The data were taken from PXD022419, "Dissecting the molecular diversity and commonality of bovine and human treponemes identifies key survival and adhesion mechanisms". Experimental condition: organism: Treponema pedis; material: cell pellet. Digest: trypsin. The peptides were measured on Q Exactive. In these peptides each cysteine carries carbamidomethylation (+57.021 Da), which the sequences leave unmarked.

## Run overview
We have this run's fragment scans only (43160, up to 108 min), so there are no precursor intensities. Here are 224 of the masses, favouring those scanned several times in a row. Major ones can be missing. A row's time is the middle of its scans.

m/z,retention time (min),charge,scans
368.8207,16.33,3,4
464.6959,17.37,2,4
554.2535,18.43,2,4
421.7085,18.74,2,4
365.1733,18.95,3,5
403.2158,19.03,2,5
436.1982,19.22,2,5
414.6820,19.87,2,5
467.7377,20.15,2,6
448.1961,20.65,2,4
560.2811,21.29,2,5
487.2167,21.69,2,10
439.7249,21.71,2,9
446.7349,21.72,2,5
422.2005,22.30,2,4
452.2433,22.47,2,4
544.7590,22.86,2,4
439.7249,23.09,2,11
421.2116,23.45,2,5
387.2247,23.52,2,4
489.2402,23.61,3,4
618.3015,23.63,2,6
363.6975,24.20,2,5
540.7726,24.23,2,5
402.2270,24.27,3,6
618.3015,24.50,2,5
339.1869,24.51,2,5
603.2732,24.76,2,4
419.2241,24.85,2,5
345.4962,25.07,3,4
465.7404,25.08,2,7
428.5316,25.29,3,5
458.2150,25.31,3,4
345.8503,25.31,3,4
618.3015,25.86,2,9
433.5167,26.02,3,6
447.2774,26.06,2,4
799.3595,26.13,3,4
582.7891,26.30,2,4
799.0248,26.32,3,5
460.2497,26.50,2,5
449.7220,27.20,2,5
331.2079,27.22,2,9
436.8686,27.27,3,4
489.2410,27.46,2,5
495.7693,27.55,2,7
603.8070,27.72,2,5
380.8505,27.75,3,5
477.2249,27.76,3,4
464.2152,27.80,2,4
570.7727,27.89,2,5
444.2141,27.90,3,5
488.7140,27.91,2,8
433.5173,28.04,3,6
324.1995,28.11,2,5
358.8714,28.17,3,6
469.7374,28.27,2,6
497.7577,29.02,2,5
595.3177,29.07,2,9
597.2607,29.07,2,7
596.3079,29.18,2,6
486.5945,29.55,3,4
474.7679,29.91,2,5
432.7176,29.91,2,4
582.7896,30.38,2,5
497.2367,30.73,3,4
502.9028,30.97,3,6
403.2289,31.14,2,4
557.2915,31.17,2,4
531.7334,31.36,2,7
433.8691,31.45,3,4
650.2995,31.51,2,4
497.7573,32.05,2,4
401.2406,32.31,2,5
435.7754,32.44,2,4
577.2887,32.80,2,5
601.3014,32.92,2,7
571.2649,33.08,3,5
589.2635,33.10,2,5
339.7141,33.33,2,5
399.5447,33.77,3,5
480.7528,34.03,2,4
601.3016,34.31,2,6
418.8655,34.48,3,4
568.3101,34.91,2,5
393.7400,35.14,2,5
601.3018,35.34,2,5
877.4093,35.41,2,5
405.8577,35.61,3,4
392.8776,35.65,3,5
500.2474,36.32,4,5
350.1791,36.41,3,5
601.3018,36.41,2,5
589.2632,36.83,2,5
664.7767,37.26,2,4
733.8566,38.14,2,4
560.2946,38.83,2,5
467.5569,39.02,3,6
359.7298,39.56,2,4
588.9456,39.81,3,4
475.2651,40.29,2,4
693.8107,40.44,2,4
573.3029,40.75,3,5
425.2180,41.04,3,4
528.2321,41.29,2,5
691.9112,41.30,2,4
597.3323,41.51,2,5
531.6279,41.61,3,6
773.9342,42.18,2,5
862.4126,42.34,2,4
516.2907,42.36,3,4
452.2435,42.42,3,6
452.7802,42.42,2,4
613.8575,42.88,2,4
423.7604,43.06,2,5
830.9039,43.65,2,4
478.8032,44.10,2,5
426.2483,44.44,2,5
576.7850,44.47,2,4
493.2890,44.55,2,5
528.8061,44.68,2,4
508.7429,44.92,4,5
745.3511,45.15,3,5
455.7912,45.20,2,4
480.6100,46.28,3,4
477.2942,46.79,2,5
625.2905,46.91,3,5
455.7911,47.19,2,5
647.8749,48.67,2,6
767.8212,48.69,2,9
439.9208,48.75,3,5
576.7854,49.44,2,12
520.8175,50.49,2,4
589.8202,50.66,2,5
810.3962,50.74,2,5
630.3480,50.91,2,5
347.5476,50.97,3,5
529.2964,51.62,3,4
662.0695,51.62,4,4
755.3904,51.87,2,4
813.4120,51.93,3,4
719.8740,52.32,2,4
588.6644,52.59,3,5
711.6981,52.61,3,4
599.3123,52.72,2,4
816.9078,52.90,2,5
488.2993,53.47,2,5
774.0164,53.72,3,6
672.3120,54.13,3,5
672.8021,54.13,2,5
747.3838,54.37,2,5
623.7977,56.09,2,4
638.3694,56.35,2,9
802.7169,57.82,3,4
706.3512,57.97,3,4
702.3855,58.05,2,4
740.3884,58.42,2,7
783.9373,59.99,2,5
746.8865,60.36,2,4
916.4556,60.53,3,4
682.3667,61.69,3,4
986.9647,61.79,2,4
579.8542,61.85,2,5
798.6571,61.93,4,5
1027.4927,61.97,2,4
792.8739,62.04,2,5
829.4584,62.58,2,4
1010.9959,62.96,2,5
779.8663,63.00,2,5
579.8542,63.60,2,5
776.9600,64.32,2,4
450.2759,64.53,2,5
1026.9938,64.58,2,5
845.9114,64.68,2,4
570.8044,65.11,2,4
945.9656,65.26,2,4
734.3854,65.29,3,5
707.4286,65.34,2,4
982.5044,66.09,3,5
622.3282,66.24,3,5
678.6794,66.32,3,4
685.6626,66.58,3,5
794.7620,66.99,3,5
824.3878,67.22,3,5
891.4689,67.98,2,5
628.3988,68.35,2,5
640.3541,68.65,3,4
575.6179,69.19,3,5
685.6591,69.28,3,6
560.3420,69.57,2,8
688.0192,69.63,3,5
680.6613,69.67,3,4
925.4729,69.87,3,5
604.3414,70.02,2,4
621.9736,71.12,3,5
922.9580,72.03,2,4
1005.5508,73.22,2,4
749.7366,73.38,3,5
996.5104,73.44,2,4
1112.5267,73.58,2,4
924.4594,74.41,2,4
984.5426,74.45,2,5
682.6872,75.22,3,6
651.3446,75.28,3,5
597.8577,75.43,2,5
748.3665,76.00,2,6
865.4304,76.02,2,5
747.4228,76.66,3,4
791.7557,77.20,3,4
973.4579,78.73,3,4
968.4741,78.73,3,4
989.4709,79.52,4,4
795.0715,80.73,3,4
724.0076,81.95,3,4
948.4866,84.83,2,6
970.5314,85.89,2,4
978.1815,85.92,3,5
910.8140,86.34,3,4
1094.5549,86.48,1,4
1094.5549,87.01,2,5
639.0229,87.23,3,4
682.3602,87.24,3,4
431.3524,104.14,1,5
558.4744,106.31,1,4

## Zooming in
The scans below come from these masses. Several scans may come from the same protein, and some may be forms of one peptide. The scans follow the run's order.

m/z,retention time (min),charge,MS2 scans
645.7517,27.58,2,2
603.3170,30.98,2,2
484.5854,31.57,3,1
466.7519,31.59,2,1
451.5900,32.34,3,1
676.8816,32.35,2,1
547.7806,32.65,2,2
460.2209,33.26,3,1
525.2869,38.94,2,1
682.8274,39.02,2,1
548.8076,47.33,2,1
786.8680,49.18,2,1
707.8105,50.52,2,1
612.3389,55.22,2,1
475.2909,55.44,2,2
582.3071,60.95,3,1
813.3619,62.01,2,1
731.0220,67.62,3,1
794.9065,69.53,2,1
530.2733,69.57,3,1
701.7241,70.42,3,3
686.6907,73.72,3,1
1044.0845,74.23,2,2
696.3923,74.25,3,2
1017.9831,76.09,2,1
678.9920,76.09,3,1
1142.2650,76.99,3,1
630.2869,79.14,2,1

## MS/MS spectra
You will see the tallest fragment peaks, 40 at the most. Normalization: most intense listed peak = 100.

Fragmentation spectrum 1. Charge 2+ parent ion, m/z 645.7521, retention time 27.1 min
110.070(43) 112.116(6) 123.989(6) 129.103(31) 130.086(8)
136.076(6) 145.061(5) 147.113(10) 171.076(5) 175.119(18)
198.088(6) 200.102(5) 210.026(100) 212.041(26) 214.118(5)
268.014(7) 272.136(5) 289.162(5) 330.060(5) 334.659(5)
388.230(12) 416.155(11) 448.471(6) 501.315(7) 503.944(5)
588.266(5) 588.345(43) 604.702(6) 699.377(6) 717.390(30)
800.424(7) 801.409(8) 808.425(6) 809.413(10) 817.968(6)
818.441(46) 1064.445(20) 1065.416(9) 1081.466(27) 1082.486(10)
Match: not identified

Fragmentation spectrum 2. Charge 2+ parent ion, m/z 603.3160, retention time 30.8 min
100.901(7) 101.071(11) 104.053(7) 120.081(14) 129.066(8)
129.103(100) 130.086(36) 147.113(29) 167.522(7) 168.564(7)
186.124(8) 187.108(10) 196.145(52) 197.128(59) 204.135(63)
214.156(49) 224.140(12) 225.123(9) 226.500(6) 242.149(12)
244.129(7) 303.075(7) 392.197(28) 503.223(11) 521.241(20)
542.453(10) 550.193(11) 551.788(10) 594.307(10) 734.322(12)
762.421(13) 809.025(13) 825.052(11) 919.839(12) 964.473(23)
Match: QLSDKLEGMGK (confidence 0.99)
Protein: proton-translocating NAD(P)(+) transhydrogenase (pntB, S5ZVB0, Treponema pedis)
Fragment ions: 147.113 y1, 204.135 y2, 392.197 y4, 521.241 y5, 762.421 y7, 964.473 y9, 242.149 b2, 129.103 y1-H2O, 130.086 y1-NH3, 186.124 y2-H2O, 187.108 y2-NH3, 503.223 y5-H2O, 224.140 b2-H2O, 225.123 b2-NH3, 101.071 a1, 214.156 a2, 594.307 p-H2O++, 244.129 int. DK, 104.053 imm. M

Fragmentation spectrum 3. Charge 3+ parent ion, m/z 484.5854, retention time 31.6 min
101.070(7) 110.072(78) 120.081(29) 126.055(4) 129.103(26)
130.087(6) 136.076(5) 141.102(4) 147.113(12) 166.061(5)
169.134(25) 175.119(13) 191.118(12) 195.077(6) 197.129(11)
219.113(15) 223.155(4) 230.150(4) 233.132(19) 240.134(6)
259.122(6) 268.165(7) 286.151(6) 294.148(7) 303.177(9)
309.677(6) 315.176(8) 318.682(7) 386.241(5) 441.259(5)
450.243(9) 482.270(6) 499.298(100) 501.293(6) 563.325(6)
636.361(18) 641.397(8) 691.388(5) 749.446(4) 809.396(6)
Match: ESVAQKYEEQIK (confidence 0.60); alternatively other (confidence 0.40)
Protein: Outer membrane protein (TPE_0345, S6A2N8, Treponema pedis), if the peptide is right
Fragment ions: 147.113 y1, 809.396 y6, 129.103 y1-H2O, 130.087 y1-NH3, 101.070 imm. Q, 136.076 imm. Y
Likely interfering peptide: FAIHPVAGR (2+, m/z 484.28): 175.119 y1, 219.113 b2, 303.177 y3, 499.298 y5, 636.361 y6, 749.446 y7

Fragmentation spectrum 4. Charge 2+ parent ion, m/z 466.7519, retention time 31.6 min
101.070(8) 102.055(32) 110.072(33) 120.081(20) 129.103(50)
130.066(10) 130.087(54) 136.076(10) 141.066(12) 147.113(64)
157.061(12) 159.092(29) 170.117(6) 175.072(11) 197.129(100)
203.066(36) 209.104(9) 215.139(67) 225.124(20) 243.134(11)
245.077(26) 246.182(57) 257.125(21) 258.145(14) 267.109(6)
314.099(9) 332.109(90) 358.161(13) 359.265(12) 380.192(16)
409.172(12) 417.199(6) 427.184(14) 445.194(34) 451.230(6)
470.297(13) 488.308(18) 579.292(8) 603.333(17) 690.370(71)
Match: ELSDEIVK (confidence 0.99)
Protein: Outer membrane protein (TPE_0345, S6A2N8, Treponema pedis)
Fragment ions: 147.113 y1, 246.182 y2, 359.265 y3, 488.308 y4, 603.333 y5, 690.370 y6, 243.134 b2, 445.194 b4, 129.103 y1-H2O, 130.087 y1-NH3, 470.297 y4-H2O, 225.124 b2-H2O, 427.184 b4-H2O, 102.055 a1, 215.139 a2, 417.199 a4, 175.072 int. SD-CO, 203.066 int. SD, 245.077 int. DE, 314.099 int. SDE-H2O, 332.109 int. SDE, 358.161 int. DEI

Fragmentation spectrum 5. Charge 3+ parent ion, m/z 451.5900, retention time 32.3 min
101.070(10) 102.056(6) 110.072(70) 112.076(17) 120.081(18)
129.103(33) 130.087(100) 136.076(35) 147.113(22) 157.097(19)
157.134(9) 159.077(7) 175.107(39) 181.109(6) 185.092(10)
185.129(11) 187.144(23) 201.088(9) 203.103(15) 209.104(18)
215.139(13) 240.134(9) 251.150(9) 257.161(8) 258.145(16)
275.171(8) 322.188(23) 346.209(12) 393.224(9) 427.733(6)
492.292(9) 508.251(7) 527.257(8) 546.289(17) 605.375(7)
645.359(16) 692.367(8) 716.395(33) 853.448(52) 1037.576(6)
Match: TTLALHAVAEAQK (confidence 0.50); alternatively TTIALHAVAEAQK (confidence 0.50)
These differ only by I and L, which have the same mass.
Protein: Protein RecA (recA, A0A0B7H0C5, Treponema phagedenis)
Fragment ions under the best match: 147.113 y1, 275.171 y2, 346.209 y3, 546.289 y5, 645.359 y6, 716.395 y7, 853.448 y8, 1037.576 y10, 203.103 b2, 129.103 y1-H2O, 130.087 y1-NH3, 257.161 y2-H2O, 258.145 y2-NH3, 185.092 b2-H2O, 175.107 a2, 157.134 int. LA-CO, 181.109 int. HA-CO, 185.129 int. LA, 187.144 int. TL-CO, 201.088 int. AE, 209.104 int. HA, 215.139 int. TL, 251.150 int. LH, 322.188 int. ALH, 393.224 int. ALHA, 101.070 imm. Q, 102.056 imm. E, 110.072 imm. H

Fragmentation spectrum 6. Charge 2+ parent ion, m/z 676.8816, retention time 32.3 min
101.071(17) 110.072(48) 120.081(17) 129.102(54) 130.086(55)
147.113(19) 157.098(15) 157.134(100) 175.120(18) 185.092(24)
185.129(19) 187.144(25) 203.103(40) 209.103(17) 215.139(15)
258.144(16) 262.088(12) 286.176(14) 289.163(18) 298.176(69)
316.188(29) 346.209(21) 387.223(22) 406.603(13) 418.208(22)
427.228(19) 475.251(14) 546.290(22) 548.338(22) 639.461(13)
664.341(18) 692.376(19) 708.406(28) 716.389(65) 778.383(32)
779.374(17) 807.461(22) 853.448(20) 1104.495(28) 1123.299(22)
Match: TTLALHAVAEAQK (confidence 0.50); alternatively TTIALHAVAEAQK (confidence 0.50)
These differ only by I and L, which have the same mass.
Protein: Protein RecA (recA, A0A0B7H0C5, Treponema phagedenis)
Fragment ions under the best match: 147.113 y1, 346.209 y3, 475.251 y4, 546.290 y5, 716.389 y7, 853.448 y8, 427.228 y8++, 203.103 b2, 316.188 b3, 387.223 b4, 708.406 b7, 807.461 b8, 129.102 y1-H2O, 130.086 y1-NH3, 258.144 y2-NH3, 185.092 b2-H2O, 298.176 b3-H2O, 157.134 int. LA-CO, 185.129 int. LA, 187.144 int. TL-CO, 209.103 int. HA, 215.139 int. TL, 286.176 int. TLA, 101.071 imm. Q, 110.072 imm. H

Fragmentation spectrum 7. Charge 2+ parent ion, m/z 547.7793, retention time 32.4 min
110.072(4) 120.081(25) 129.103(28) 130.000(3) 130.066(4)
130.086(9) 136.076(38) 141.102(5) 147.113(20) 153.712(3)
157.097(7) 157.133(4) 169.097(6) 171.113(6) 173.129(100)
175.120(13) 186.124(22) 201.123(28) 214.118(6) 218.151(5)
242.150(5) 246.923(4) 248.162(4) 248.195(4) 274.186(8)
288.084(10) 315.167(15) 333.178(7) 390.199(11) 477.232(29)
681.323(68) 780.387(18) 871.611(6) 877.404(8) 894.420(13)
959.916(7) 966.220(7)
Match: SLNVGFSGGEK (confidence 0.99)
Protein: Component of SufBCD complex, ATP-binding component of ABC superfamily (sufC, A0A0B7GTI4, Treponema phagedenis)
Fragment ions: 147.113 y1, 333.178 y3, 390.199 y4, 477.232 y5, 681.323 y7, 780.387 y8, 201.123 b2, 315.167 b3, 129.103 y1-H2O, 130.086 y1-NH3, 877.404 y9-NH3, 173.129 a2, 157.097 int. VG, 186.124 int. NV-CO, 214.118 int. NV, 120.081 imm. F

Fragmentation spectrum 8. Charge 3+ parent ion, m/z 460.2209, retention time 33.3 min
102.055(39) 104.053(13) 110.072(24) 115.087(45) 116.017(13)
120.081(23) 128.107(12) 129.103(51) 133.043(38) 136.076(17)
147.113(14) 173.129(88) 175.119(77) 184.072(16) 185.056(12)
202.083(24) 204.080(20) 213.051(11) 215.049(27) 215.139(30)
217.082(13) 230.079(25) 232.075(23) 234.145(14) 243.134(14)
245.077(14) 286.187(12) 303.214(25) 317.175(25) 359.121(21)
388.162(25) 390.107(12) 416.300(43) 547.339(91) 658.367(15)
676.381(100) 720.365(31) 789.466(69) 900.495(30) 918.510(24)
Match: ACNDELEMLKR (confidence 0.99)
Protein: Outer membrane protein (TPE_0345, S6A2N8, Treponema pedis)
Fragment ions: 175.119 y1, 303.214 y2, 416.300 y3, 547.339 y4, 676.381 y5, 789.466 y6, 918.510 y7, 232.075 b2, 286.187 y2-NH3, 658.367 y5-H2O, 900.495 y7-H2O, 204.080 a2, 202.083 int. ND-CO, 215.139 int. EL-CO, 217.082 int. DE-CO, 230.079 int. ND, 243.134 int. EL, 245.077 int. DE, 359.121 int. NDE, 390.107 int. CND, 102.055 imm. E, 104.053 imm. M, 133.043 imm. C(cam)

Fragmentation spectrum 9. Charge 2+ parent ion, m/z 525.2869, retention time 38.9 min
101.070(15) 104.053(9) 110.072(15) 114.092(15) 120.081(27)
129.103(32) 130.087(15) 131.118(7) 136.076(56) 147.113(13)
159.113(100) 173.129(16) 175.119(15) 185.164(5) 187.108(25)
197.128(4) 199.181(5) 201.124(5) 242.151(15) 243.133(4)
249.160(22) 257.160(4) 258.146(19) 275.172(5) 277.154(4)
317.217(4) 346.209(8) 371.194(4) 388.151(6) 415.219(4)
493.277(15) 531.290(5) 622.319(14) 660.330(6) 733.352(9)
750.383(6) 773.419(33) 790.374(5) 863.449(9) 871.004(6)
Match: SVLQEFAQK (confidence 0.99)
Protein: Ribonuclease 3 (rnc, S6A922, Treponema pedis)
Fragment ions: 147.113 y1, 275.172 y2, 346.209 y3, 493.277 y4, 622.319 y5, 750.383 y6, 187.108 b2, 129.103 y1-H2O, 130.087 y1-NH3, 257.160 y2-H2O, 258.146 y2-NH3, 733.352 y6-NH3, 159.113 a2, 242.151 int. LQ, 371.194 int. LQE, 101.070 imm. Q, 120.081 imm. F

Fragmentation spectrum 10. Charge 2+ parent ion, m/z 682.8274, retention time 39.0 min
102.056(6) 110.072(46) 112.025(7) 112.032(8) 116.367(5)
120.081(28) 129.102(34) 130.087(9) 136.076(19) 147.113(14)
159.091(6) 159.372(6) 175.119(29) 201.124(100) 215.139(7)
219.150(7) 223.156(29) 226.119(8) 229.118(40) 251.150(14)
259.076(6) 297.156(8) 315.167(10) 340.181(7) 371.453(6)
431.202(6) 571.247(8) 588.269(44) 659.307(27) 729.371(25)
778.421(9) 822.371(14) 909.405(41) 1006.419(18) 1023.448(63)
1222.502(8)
Match: DIINSYAPNSDR (confidence 0.99)
Protein: Family 2 glycosyl transferase (TPE_0214, S5ZRQ0, Treponema pedis)
Fragment ions: 175.119 y1, 588.269 y5, 659.307 y6, 822.371 y7, 909.405 y8, 1023.448 y9, 229.118 b2, 571.247 y5-NH3, 1006.419 y9-NH3, 201.124 a2, 297.156 int. INS-H2O, 315.167 int. INS, 136.076 imm. Y

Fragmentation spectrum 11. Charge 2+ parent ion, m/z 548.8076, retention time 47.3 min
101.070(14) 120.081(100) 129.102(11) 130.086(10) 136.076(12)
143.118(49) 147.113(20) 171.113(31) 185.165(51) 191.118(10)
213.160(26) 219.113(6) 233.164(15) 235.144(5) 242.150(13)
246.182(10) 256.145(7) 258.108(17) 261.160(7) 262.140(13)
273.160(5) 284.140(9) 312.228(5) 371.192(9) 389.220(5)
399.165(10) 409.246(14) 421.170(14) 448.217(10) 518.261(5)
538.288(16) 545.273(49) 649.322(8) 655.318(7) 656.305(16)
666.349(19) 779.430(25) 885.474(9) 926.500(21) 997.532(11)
Match: VAFLQEYVK (confidence 0.99)
Protein: Outer membrane protein (TPE_0345, S6A2N8, Treponema pedis)
Fragment ions: 147.113 y1, 246.182 y2, 409.246 y3, 538.288 y4, 666.349 y5, 779.430 y6, 926.500 y7, 997.532 y8, 171.113 b2, 129.102 y1-H2O, 130.086 y1-NH3, 649.322 y5-NH3, 143.118 a2, 191.118 int. AF-CO, 219.113 int. AF, 233.164 int. FL-CO, 242.150 int. LQ, 258.108 int. QE, 261.160 int. FL, 371.192 int. LQE, 389.220 int. FLQ, 421.170 int. QEY, 518.261 int. FLQE, 101.070 imm. Q, 120.081 imm. F, 136.076 imm. Y

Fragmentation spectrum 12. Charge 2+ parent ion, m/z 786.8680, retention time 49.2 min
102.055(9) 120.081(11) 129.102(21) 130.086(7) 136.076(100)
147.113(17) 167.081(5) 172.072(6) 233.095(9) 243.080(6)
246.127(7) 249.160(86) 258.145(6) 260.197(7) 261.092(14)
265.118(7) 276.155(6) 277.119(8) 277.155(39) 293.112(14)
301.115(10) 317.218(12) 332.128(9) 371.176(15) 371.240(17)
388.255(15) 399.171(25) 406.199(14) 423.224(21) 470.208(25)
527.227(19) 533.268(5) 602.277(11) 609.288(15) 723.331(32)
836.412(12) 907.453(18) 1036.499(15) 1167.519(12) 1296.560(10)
Match: LYEMEAINGEFEK (confidence 0.99)
Protein: proton-translocating NAD(P)(+) transhydrogenase (pntB, S5ZVB0, Treponema pedis)
Fragment ions: 147.113 y1, 276.155 y2, 423.224 y3, 609.288 y5, 723.331 y6, 836.412 y7, 907.453 y8, 1036.499 y9, 277.155 b2, 406.199 b3, 129.102 y1-H2O, 130.086 y1-NH3, 258.145 y2-H2O, 249.160 a2, 172.072 int. NG, 233.095 int. EM-CO, 243.080 int. EM-H2O, 261.092 int. EM, 265.118 int. YE-CO, 277.119 int. EF, 293.112 int. YE, 301.115 int. NGE, 332.128 int. MEA, 102.055 imm. E, 120.081 imm. F, 136.076 imm. Y

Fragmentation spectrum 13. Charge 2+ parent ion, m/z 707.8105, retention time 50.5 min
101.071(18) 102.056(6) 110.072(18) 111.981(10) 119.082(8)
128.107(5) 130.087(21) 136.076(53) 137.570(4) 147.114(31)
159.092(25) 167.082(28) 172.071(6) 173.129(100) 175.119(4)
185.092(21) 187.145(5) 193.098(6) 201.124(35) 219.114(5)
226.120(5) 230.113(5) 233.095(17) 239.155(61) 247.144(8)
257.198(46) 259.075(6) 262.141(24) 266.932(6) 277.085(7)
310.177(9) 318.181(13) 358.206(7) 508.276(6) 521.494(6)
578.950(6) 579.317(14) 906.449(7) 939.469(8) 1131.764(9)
Match: no peptide assigned

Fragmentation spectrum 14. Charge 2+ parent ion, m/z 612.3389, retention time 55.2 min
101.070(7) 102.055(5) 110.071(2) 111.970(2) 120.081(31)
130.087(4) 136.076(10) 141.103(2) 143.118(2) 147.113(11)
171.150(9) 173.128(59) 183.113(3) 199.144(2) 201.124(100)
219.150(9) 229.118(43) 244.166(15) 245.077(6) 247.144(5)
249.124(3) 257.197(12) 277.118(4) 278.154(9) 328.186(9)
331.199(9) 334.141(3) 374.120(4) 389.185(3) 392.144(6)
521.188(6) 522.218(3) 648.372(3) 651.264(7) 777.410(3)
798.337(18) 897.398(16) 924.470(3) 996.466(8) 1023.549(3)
Match: TVVFEGFLSPK (confidence 0.99)
Protein: Ribosomal RNA small subunit methyltransferase I (rsmI, S5ZL74, Treponema pedis)
Fragment ions: 147.113 y1, 244.166 y2, 331.199 y3, 648.372 y6, 777.410 y7, 1023.549 y9, 201.124 b2, 130.087 y1-NH3, 183.113 b2-H2O, 173.128 a2, 171.150 int. VV-CO, 199.144 int. VV, 219.150 int. VF-CO, 247.144 int. VF, 249.124 int. FE-CO, 277.118 int. FE, 334.141 int. FEG, 102.055 imm. E, 120.081 imm. F

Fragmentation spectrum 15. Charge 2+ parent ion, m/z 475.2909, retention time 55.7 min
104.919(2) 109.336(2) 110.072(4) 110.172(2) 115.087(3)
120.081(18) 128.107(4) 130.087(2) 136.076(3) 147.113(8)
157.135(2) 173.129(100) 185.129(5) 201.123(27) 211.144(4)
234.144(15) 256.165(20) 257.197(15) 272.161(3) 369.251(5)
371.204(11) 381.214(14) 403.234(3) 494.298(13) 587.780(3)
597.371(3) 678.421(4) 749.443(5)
Match: SLAAILFSK (confidence 0.99)
Protein: proton-translocating NAD(P)(+) transhydrogenase (pntB, S5ZVB0, Treponema pedis)
Fragment ions: 147.113 y1, 234.144 y2, 381.214 y3, 494.298 y4, 678.421 y6, 201.123 b2, 272.161 b3, 130.087 y1-NH3, 173.129 a2, 157.135 int. LA-CO, 185.129 int. LA, 256.165 int. LAA, 369.251 int. LAAI, 120.081 imm. F

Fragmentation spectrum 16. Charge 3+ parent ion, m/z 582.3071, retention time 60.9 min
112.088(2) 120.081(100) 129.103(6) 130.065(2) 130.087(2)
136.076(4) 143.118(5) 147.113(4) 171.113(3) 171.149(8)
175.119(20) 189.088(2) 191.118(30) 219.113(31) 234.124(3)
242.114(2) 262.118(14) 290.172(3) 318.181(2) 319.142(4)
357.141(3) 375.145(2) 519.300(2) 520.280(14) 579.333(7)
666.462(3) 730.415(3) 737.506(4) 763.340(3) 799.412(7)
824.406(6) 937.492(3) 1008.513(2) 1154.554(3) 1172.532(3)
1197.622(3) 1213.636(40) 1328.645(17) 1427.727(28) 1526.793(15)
Match: FAVVDTSAIFDTFRR (confidence 0.99)
Protein: Outer membrane protein (TPE_0345, S6A2N8, Treponema pedis)
Fragment ions: 175.119 y1, 579.333 y4, 290.172 y4++, 1213.636 y10, 1328.645 y11, 1427.727 y12, 1526.793 y13, 799.412 y14++, 219.113 b2, 318.181 b3, 824.406 y6-NH3, 937.492 y7-NH3, 1008.513 y8-NH3, 191.118 a2, 143.118 int. AV-CO, 171.113 int. AV, 189.088 int. TS, 112.088 imm. R-NH3, 120.081 imm. F

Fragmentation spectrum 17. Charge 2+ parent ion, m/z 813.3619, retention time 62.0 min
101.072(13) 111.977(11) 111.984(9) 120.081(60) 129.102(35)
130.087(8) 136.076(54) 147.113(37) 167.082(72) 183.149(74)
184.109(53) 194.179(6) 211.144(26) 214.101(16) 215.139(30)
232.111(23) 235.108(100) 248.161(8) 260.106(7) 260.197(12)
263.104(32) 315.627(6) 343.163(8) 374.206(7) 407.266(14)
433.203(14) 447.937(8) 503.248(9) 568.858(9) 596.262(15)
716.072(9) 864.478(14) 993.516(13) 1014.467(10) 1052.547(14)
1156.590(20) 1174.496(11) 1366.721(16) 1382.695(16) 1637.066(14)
Match: DFADYGFTIYGNDK (confidence 0.75); alternatively other (confidence 0.25)
Protein: Uncharacterized protein (TPE_0738, S6A854, Treponema pedis), if the peptide is right
Fragment ions: 147.113 y1, 433.203 y4, 596.262 y5, 263.104 b2, 129.102 y1-H2O, 130.087 y1-NH3, 235.108 a2, 120.081 imm. F, 136.076 imm. Y
Likely interfering peptide: QMPLYEESGLAFLK (2+, m/z 813.42): 260.106 b2, 260.197 y2, 407.266 y3, 864.478 y8, 1156.590 y10, 1366.721 y12

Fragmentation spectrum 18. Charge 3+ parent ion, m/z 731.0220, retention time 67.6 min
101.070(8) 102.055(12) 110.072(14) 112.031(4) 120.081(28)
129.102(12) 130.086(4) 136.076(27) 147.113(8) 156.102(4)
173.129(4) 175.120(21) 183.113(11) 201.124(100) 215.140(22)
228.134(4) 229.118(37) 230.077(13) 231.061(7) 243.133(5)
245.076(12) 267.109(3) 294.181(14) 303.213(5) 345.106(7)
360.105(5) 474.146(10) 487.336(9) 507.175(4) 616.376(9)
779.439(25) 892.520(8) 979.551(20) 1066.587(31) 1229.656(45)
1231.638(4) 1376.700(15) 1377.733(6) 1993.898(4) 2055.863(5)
Match: DLINDDEFYSSLYEAIKR (confidence 0.99)
Protein: Outer membrane protein (TPE_0345, S6A2N8, Treponema pedis)
Fragment ions: 175.120 y1, 303.213 y2, 487.336 y4, 616.376 y5, 779.439 y6, 892.520 y7, 979.551 y8, 1066.587 y9, 1229.656 y10, 1376.700 y11, 229.118 b2, 201.124 a2, 228.134 int. IN, 230.077 int. ND, 231.061 int. DD, 245.076 int. DE, 345.106 int. NDD, 360.105 int. DDE, 474.146 int. NDDE, 507.175 int. DDEF, 102.055 imm. E, 120.081 imm. F, 136.076 imm. Y

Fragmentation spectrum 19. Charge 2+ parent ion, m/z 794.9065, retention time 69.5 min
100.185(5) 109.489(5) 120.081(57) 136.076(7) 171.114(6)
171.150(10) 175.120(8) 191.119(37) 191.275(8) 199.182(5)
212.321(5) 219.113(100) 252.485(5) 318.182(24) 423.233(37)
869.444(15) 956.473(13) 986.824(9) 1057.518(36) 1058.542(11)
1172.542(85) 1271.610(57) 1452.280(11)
Compared with scan 16, this peptide measures about 156.10 Da lighter. Shared peaks include that scan's b2, b3 and y1. Shifted by that mass: scan 16's y4 to 423.233 (y3 here), y10 to 1057.518 (y9 here), y11 to 1172.542 (y10 here), y12 to 1271.610 (y11 here).
Match: FAVVDTSAIFDTFR (confidence 0.99)
Protein: Outer membrane protein (TPE_0345, S6A2N8, Treponema pedis)
Fragment ions: 175.120 y1, 423.233 y3, 869.444 y7, 956.473 y8, 1057.518 y9, 1172.542 y10, 1271.610 y11, 219.113 b2, 318.182 b3, 191.119 a2, 120.081 imm. F

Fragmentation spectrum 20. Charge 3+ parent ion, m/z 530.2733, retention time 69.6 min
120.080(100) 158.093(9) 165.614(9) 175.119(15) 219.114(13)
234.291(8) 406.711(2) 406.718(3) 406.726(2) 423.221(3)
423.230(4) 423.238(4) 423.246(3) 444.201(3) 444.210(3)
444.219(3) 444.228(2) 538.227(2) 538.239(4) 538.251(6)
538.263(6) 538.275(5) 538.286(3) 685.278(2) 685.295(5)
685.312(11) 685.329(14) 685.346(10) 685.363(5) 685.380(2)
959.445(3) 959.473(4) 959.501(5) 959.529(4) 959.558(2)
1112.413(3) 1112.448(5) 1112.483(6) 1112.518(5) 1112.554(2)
The same neutral mass as scan 19, in a different charge state and at about the same time. The peaks in common include that scan's b2, y1 and y3.
Match: FAVVDTSAIFDTFR (confidence 0.90)
Protein: Outer membrane protein (TPE_0345, S6A2N8, Treponema pedis)
Fragment ions: 175.119 y1, 423.238 y3, 538.263 y4, 685.329 y5, 219.114 b2, 158.093 y1-NH3, 120.080 imm. F

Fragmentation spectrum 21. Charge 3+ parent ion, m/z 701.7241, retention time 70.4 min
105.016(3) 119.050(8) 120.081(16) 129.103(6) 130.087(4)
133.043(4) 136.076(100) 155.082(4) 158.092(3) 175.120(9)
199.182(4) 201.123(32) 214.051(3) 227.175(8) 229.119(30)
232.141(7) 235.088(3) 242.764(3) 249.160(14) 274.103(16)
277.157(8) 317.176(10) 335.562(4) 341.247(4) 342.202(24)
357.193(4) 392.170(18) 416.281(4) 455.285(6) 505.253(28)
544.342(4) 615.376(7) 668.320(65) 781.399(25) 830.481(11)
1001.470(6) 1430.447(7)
Match: DIIIIPGYGM[+15.9949]ALSQAQGLVK (confidence 0.90)
Protein: proton-translocating NAD(P)(+) transhydrogenase (pntB, S5ZVB0, Treponema pedis)
Fragment ions: 416.281 y4, 544.342 y5, 615.376 y6, 830.481 y8, 229.119 b2, 342.202 b3, 455.285 b4, 129.103 y1-H2O, 130.087 y1-NH3, 201.123 a2, 155.082 int. PG, 199.182 int. II-CO, 227.175 int. II, 136.076 imm. Y
Likely interfering peptide: TGDLGWLDDEGYLYLCGR (3+, m/z 701.66): 175.120 y1, 232.141 y2, 274.103 b3, 392.170 y3, 505.253 y4, 668.320 y5, 781.399 y6

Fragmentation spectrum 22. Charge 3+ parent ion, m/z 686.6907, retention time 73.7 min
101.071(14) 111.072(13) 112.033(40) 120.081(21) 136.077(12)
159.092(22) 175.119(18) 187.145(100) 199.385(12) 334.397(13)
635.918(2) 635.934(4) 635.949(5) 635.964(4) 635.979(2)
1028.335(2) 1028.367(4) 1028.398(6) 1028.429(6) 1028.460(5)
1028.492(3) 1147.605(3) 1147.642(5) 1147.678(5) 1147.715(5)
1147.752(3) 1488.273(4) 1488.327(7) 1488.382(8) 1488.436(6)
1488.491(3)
Match: unidentified

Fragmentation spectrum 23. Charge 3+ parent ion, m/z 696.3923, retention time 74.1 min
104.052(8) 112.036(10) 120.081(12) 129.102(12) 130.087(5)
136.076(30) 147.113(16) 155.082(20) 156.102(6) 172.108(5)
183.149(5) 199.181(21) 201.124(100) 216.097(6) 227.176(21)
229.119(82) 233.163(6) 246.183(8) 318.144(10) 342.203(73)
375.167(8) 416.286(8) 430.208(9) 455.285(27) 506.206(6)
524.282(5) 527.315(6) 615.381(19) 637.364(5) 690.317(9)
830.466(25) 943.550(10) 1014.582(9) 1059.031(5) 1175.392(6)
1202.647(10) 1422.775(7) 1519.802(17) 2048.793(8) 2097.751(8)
Relative to scan 21, this peptide measures about 16.00 Da lighter. Recurring here: that scan's b2, b3, b4, y4, y6 and y8.
Match: DIIIIPGYGMALSQAQGLVK (confidence 0.99)
Protein: proton-translocating NAD(P)(+) transhydrogenase (pntB, S5ZVB0, Treponema pedis)
Fragment ions: 147.113 y1, 246.183 y2, 416.286 y4, 615.381 y6, 830.466 y8, 943.550 y9, 1014.582 y10, 1202.647 y12, 1519.802 y15, 229.119 b2, 342.203 b3, 455.285 b4, 129.102 y1-H2O, 130.087 y1-NH3, 527.315 y5-NH3, 201.124 a2, 155.082 int. PG, 199.181 int. II-CO, 216.097 int. SQ, 227.176 int. II, 318.144 int. PGY, 375.167 int. PGYG, 506.206 int. PGYGM, 104.052 imm. M, 136.076 imm. Y

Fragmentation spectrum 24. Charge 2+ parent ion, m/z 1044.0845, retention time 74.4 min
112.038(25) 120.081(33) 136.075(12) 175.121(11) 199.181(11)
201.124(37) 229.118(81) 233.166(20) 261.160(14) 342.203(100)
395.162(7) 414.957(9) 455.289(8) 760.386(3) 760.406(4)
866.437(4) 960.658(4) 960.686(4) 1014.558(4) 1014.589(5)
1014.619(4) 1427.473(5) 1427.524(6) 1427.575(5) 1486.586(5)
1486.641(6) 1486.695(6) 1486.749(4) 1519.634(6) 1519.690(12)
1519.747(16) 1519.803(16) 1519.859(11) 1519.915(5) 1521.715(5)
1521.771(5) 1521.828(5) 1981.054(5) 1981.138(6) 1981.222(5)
Same neutral mass as scan 23, in a different charge state and at about the same time. Recurring here: that scan's b2, b3, b4, y10 and y15.
Match: DIIIIPGYGMALSQAQGLVK (confidence 0.90)
Protein: proton-translocating NAD(P)(+) transhydrogenase (pntB, S5ZVB0, Treponema pedis)
Fragment ions: 1014.589 y10, 1519.803 y15, 760.406 y15++, 229.118 b2, 342.203 b3, 455.289 b4, 201.124 a2, 136.075 imm. Y

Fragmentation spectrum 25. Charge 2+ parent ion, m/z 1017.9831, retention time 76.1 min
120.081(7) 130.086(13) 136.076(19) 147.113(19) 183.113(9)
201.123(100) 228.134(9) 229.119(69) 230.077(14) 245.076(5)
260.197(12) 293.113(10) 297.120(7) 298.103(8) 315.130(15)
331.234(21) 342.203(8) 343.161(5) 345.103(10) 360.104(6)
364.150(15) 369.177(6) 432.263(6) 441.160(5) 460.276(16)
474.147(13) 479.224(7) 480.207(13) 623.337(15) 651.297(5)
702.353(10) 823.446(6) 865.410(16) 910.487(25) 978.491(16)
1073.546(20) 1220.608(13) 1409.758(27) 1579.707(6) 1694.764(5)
Relative to scan 18, this peptide measures about 156.09 Da lighter. Recurring here: scan 18's b2. Moved by the same mass: that scan's y4 to 331.234 (y3 here), y5 to 460.276 (y4 here), y6 to 623.337 (y5 here), y8 to 823.446 (y7 here), y9 to 910.487 (y8 here).
Match: DLINDDEFYSSLYEAIK (confidence 0.99)
Protein: Outer membrane protein (TPE_0345, S6A2N8, Treponema pedis)
Fragment ions: 147.113 y1, 260.197 y2, 331.234 y3, 460.276 y4, 623.337 y5, 823.446 y7, 910.487 y8, 1073.546 y9, 1220.608 y10, 1579.707 y13, 229.119 b2, 342.203 b3, 130.086 y1-NH3, 201.123 a2, 228.134 int. IN, 230.077 int. ND, 245.076 int. DE, 293.113 int. YE, 343.161 int. IND, 345.103 int. NDD, 360.104 int. DDE, 364.150 int. YEA, 474.147 int. NDDE, 120.081 imm. F, 136.076 imm. Y

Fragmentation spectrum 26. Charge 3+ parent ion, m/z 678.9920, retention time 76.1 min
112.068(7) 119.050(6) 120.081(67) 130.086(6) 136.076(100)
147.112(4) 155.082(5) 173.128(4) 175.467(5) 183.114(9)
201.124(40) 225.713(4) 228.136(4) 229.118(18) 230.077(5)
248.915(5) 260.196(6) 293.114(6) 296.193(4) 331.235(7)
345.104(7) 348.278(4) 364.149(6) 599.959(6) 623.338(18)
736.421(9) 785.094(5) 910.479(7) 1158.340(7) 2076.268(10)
The same neutral mass as scan 25, at another charge and at about the same time. Shared peaks include that scan's b2, y1, y2, y3, y5 and y8.
Match: DLINDDEFYSSLYEAIK (confidence 0.90)
Protein: Outer membrane protein (TPE_0345, S6A2N8, Treponema pedis)
Fragment ions: 147.112 y1, 260.196 y2, 331.235 y3, 623.338 y5, 736.421 y6, 910.479 y8, 229.118 b2, 130.086 y1-NH3, 201.124 a2, 228.136 int. IN, 230.077 int. ND, 293.114 int. YE, 345.104 int. NDD, 364.149 int. YEA, 120.081 imm. F, 136.076 imm. Y

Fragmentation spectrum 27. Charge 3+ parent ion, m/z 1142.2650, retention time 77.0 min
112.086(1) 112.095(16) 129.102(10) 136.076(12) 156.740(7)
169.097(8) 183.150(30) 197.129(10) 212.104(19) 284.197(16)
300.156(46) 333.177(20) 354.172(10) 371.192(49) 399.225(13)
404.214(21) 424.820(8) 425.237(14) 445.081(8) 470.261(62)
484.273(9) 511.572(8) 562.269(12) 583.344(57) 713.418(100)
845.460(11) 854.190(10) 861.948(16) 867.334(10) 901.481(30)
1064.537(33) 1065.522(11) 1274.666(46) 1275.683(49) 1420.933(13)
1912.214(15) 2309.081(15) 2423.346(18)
Match: ADLAVIIGASDVVNPAANTAEGTPIYGMPVLAADK (confidence 0.90)
Protein: proton-translocating NAD(P)(+) transhydrogenase (pntB, S5ZVB0, Treponema pedis)
Fragment ions: 333.177 y3, 404.214 y4, 713.418 y7, 901.481 y9, 1064.537 y10, 300.156 b3, 371.192 b4, 470.261 b5, 583.344 b6, 129.102 y1-H2O, 169.097 int. PA, 197.129 int. PV, 212.104 int. NP, 284.197 int. LAV, 399.225 int. DLAV, 562.269 int. PIYGM, 136.076 imm. Y

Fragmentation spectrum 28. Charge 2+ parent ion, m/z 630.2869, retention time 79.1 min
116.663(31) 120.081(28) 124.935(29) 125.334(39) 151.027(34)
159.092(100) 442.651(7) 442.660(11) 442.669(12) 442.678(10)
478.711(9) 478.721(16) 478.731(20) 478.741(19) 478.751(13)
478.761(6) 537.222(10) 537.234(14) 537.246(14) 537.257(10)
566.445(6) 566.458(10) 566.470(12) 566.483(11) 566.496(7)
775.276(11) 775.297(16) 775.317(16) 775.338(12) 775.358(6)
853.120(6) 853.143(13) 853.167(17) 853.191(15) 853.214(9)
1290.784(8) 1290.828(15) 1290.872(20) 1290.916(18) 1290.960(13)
Match: no peptide assigned

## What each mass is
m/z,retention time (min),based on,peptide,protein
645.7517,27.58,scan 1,unassigned,-
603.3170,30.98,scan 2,QLSDKLEGMGK,pntB
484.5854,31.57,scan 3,ESVAQKYEEQIK (uncertain),"Outer membrane protein (S6A2N8), if the peptide is right"
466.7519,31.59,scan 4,ELSDEIVK,Outer membrane protein (S6A2N8)
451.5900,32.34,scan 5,TTLALHAVAEAQK (I or L uncertain),recA
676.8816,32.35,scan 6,TTLALHAVAEAQK (I or L uncertain),recA
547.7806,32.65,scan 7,SLNVGFSGGEK,sufC
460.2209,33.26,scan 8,ACNDELEMLKR,Outer membrane protein (S6A2N8)
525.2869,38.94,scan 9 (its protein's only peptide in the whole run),SVLQEFAQK,rnc (rests on one peptide)
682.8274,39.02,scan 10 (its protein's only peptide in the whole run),DIINSYAPNSDR,Family 2 glycosyl transferase (S5ZRQ0) (rests on one peptide)
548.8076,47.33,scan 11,VAFLQEYVK,Outer membrane protein (S6A2N8)
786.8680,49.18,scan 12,LYEMEAINGEFEK,pntB
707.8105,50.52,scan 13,unassigned,-
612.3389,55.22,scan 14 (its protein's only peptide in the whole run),TVVFEGFLSPK,rsmI (rests on one peptide)
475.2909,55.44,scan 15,SLAAILFSK,pntB
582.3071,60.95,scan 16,FAVVDTSAIFDTFRR,Outer membrane protein (S6A2N8)
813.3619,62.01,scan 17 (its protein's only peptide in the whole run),DFADYGFTIYGNDK (uncertain),"Uncharacterized protein (S6A854), if the peptide is right (rests on one peptide)"
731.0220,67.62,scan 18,DLINDDEFYSSLYEAIKR,Outer membrane protein (S6A2N8)
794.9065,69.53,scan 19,FAVVDTSAIFDTFR,Outer membrane protein (S6A2N8)
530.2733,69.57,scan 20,FAVVDTSAIFDTFR,Outer membrane protein (S6A2N8)
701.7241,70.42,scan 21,DIIIIPGYGM[+15.9949]ALSQAQGLVK,pntB
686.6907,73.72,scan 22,unassigned,-
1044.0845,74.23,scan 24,DIIIIPGYGMALSQAQGLVK,pntB
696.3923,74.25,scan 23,DIIIIPGYGMALSQAQGLVK,pntB
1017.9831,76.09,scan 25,DLINDDEFYSSLYEAIK,Outer membrane protein (S6A2N8)
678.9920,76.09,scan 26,DLINDDEFYSSLYEAIK,Outer membrane protein (S6A2N8)
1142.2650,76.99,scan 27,ADLAVIIGASDVVNPAANTAEGTPIYGMPVLAADK,pntB
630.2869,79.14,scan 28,unassigned,-

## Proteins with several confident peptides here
- Scans 2, 12, 15, 21, 23, 24 and 27: 5 peptides of proton-translocating NAD(P)(+) transhydrogenase (pntB, S5ZVB0, Treponema pedis). These scans cover residues 262-270, 316-346, 390-424 and 573-585 of its 668 residues.
- Scans 4, 8, 11, 16, 18, 19, 20, 25 and 26: 7 peptides of Outer membrane protein (TPE_0345, S6A2N8, Treponema pedis). These scans cover residues 27-41, 62-69 and 97-134 of its 172 residues. Scan 3 may belong here too.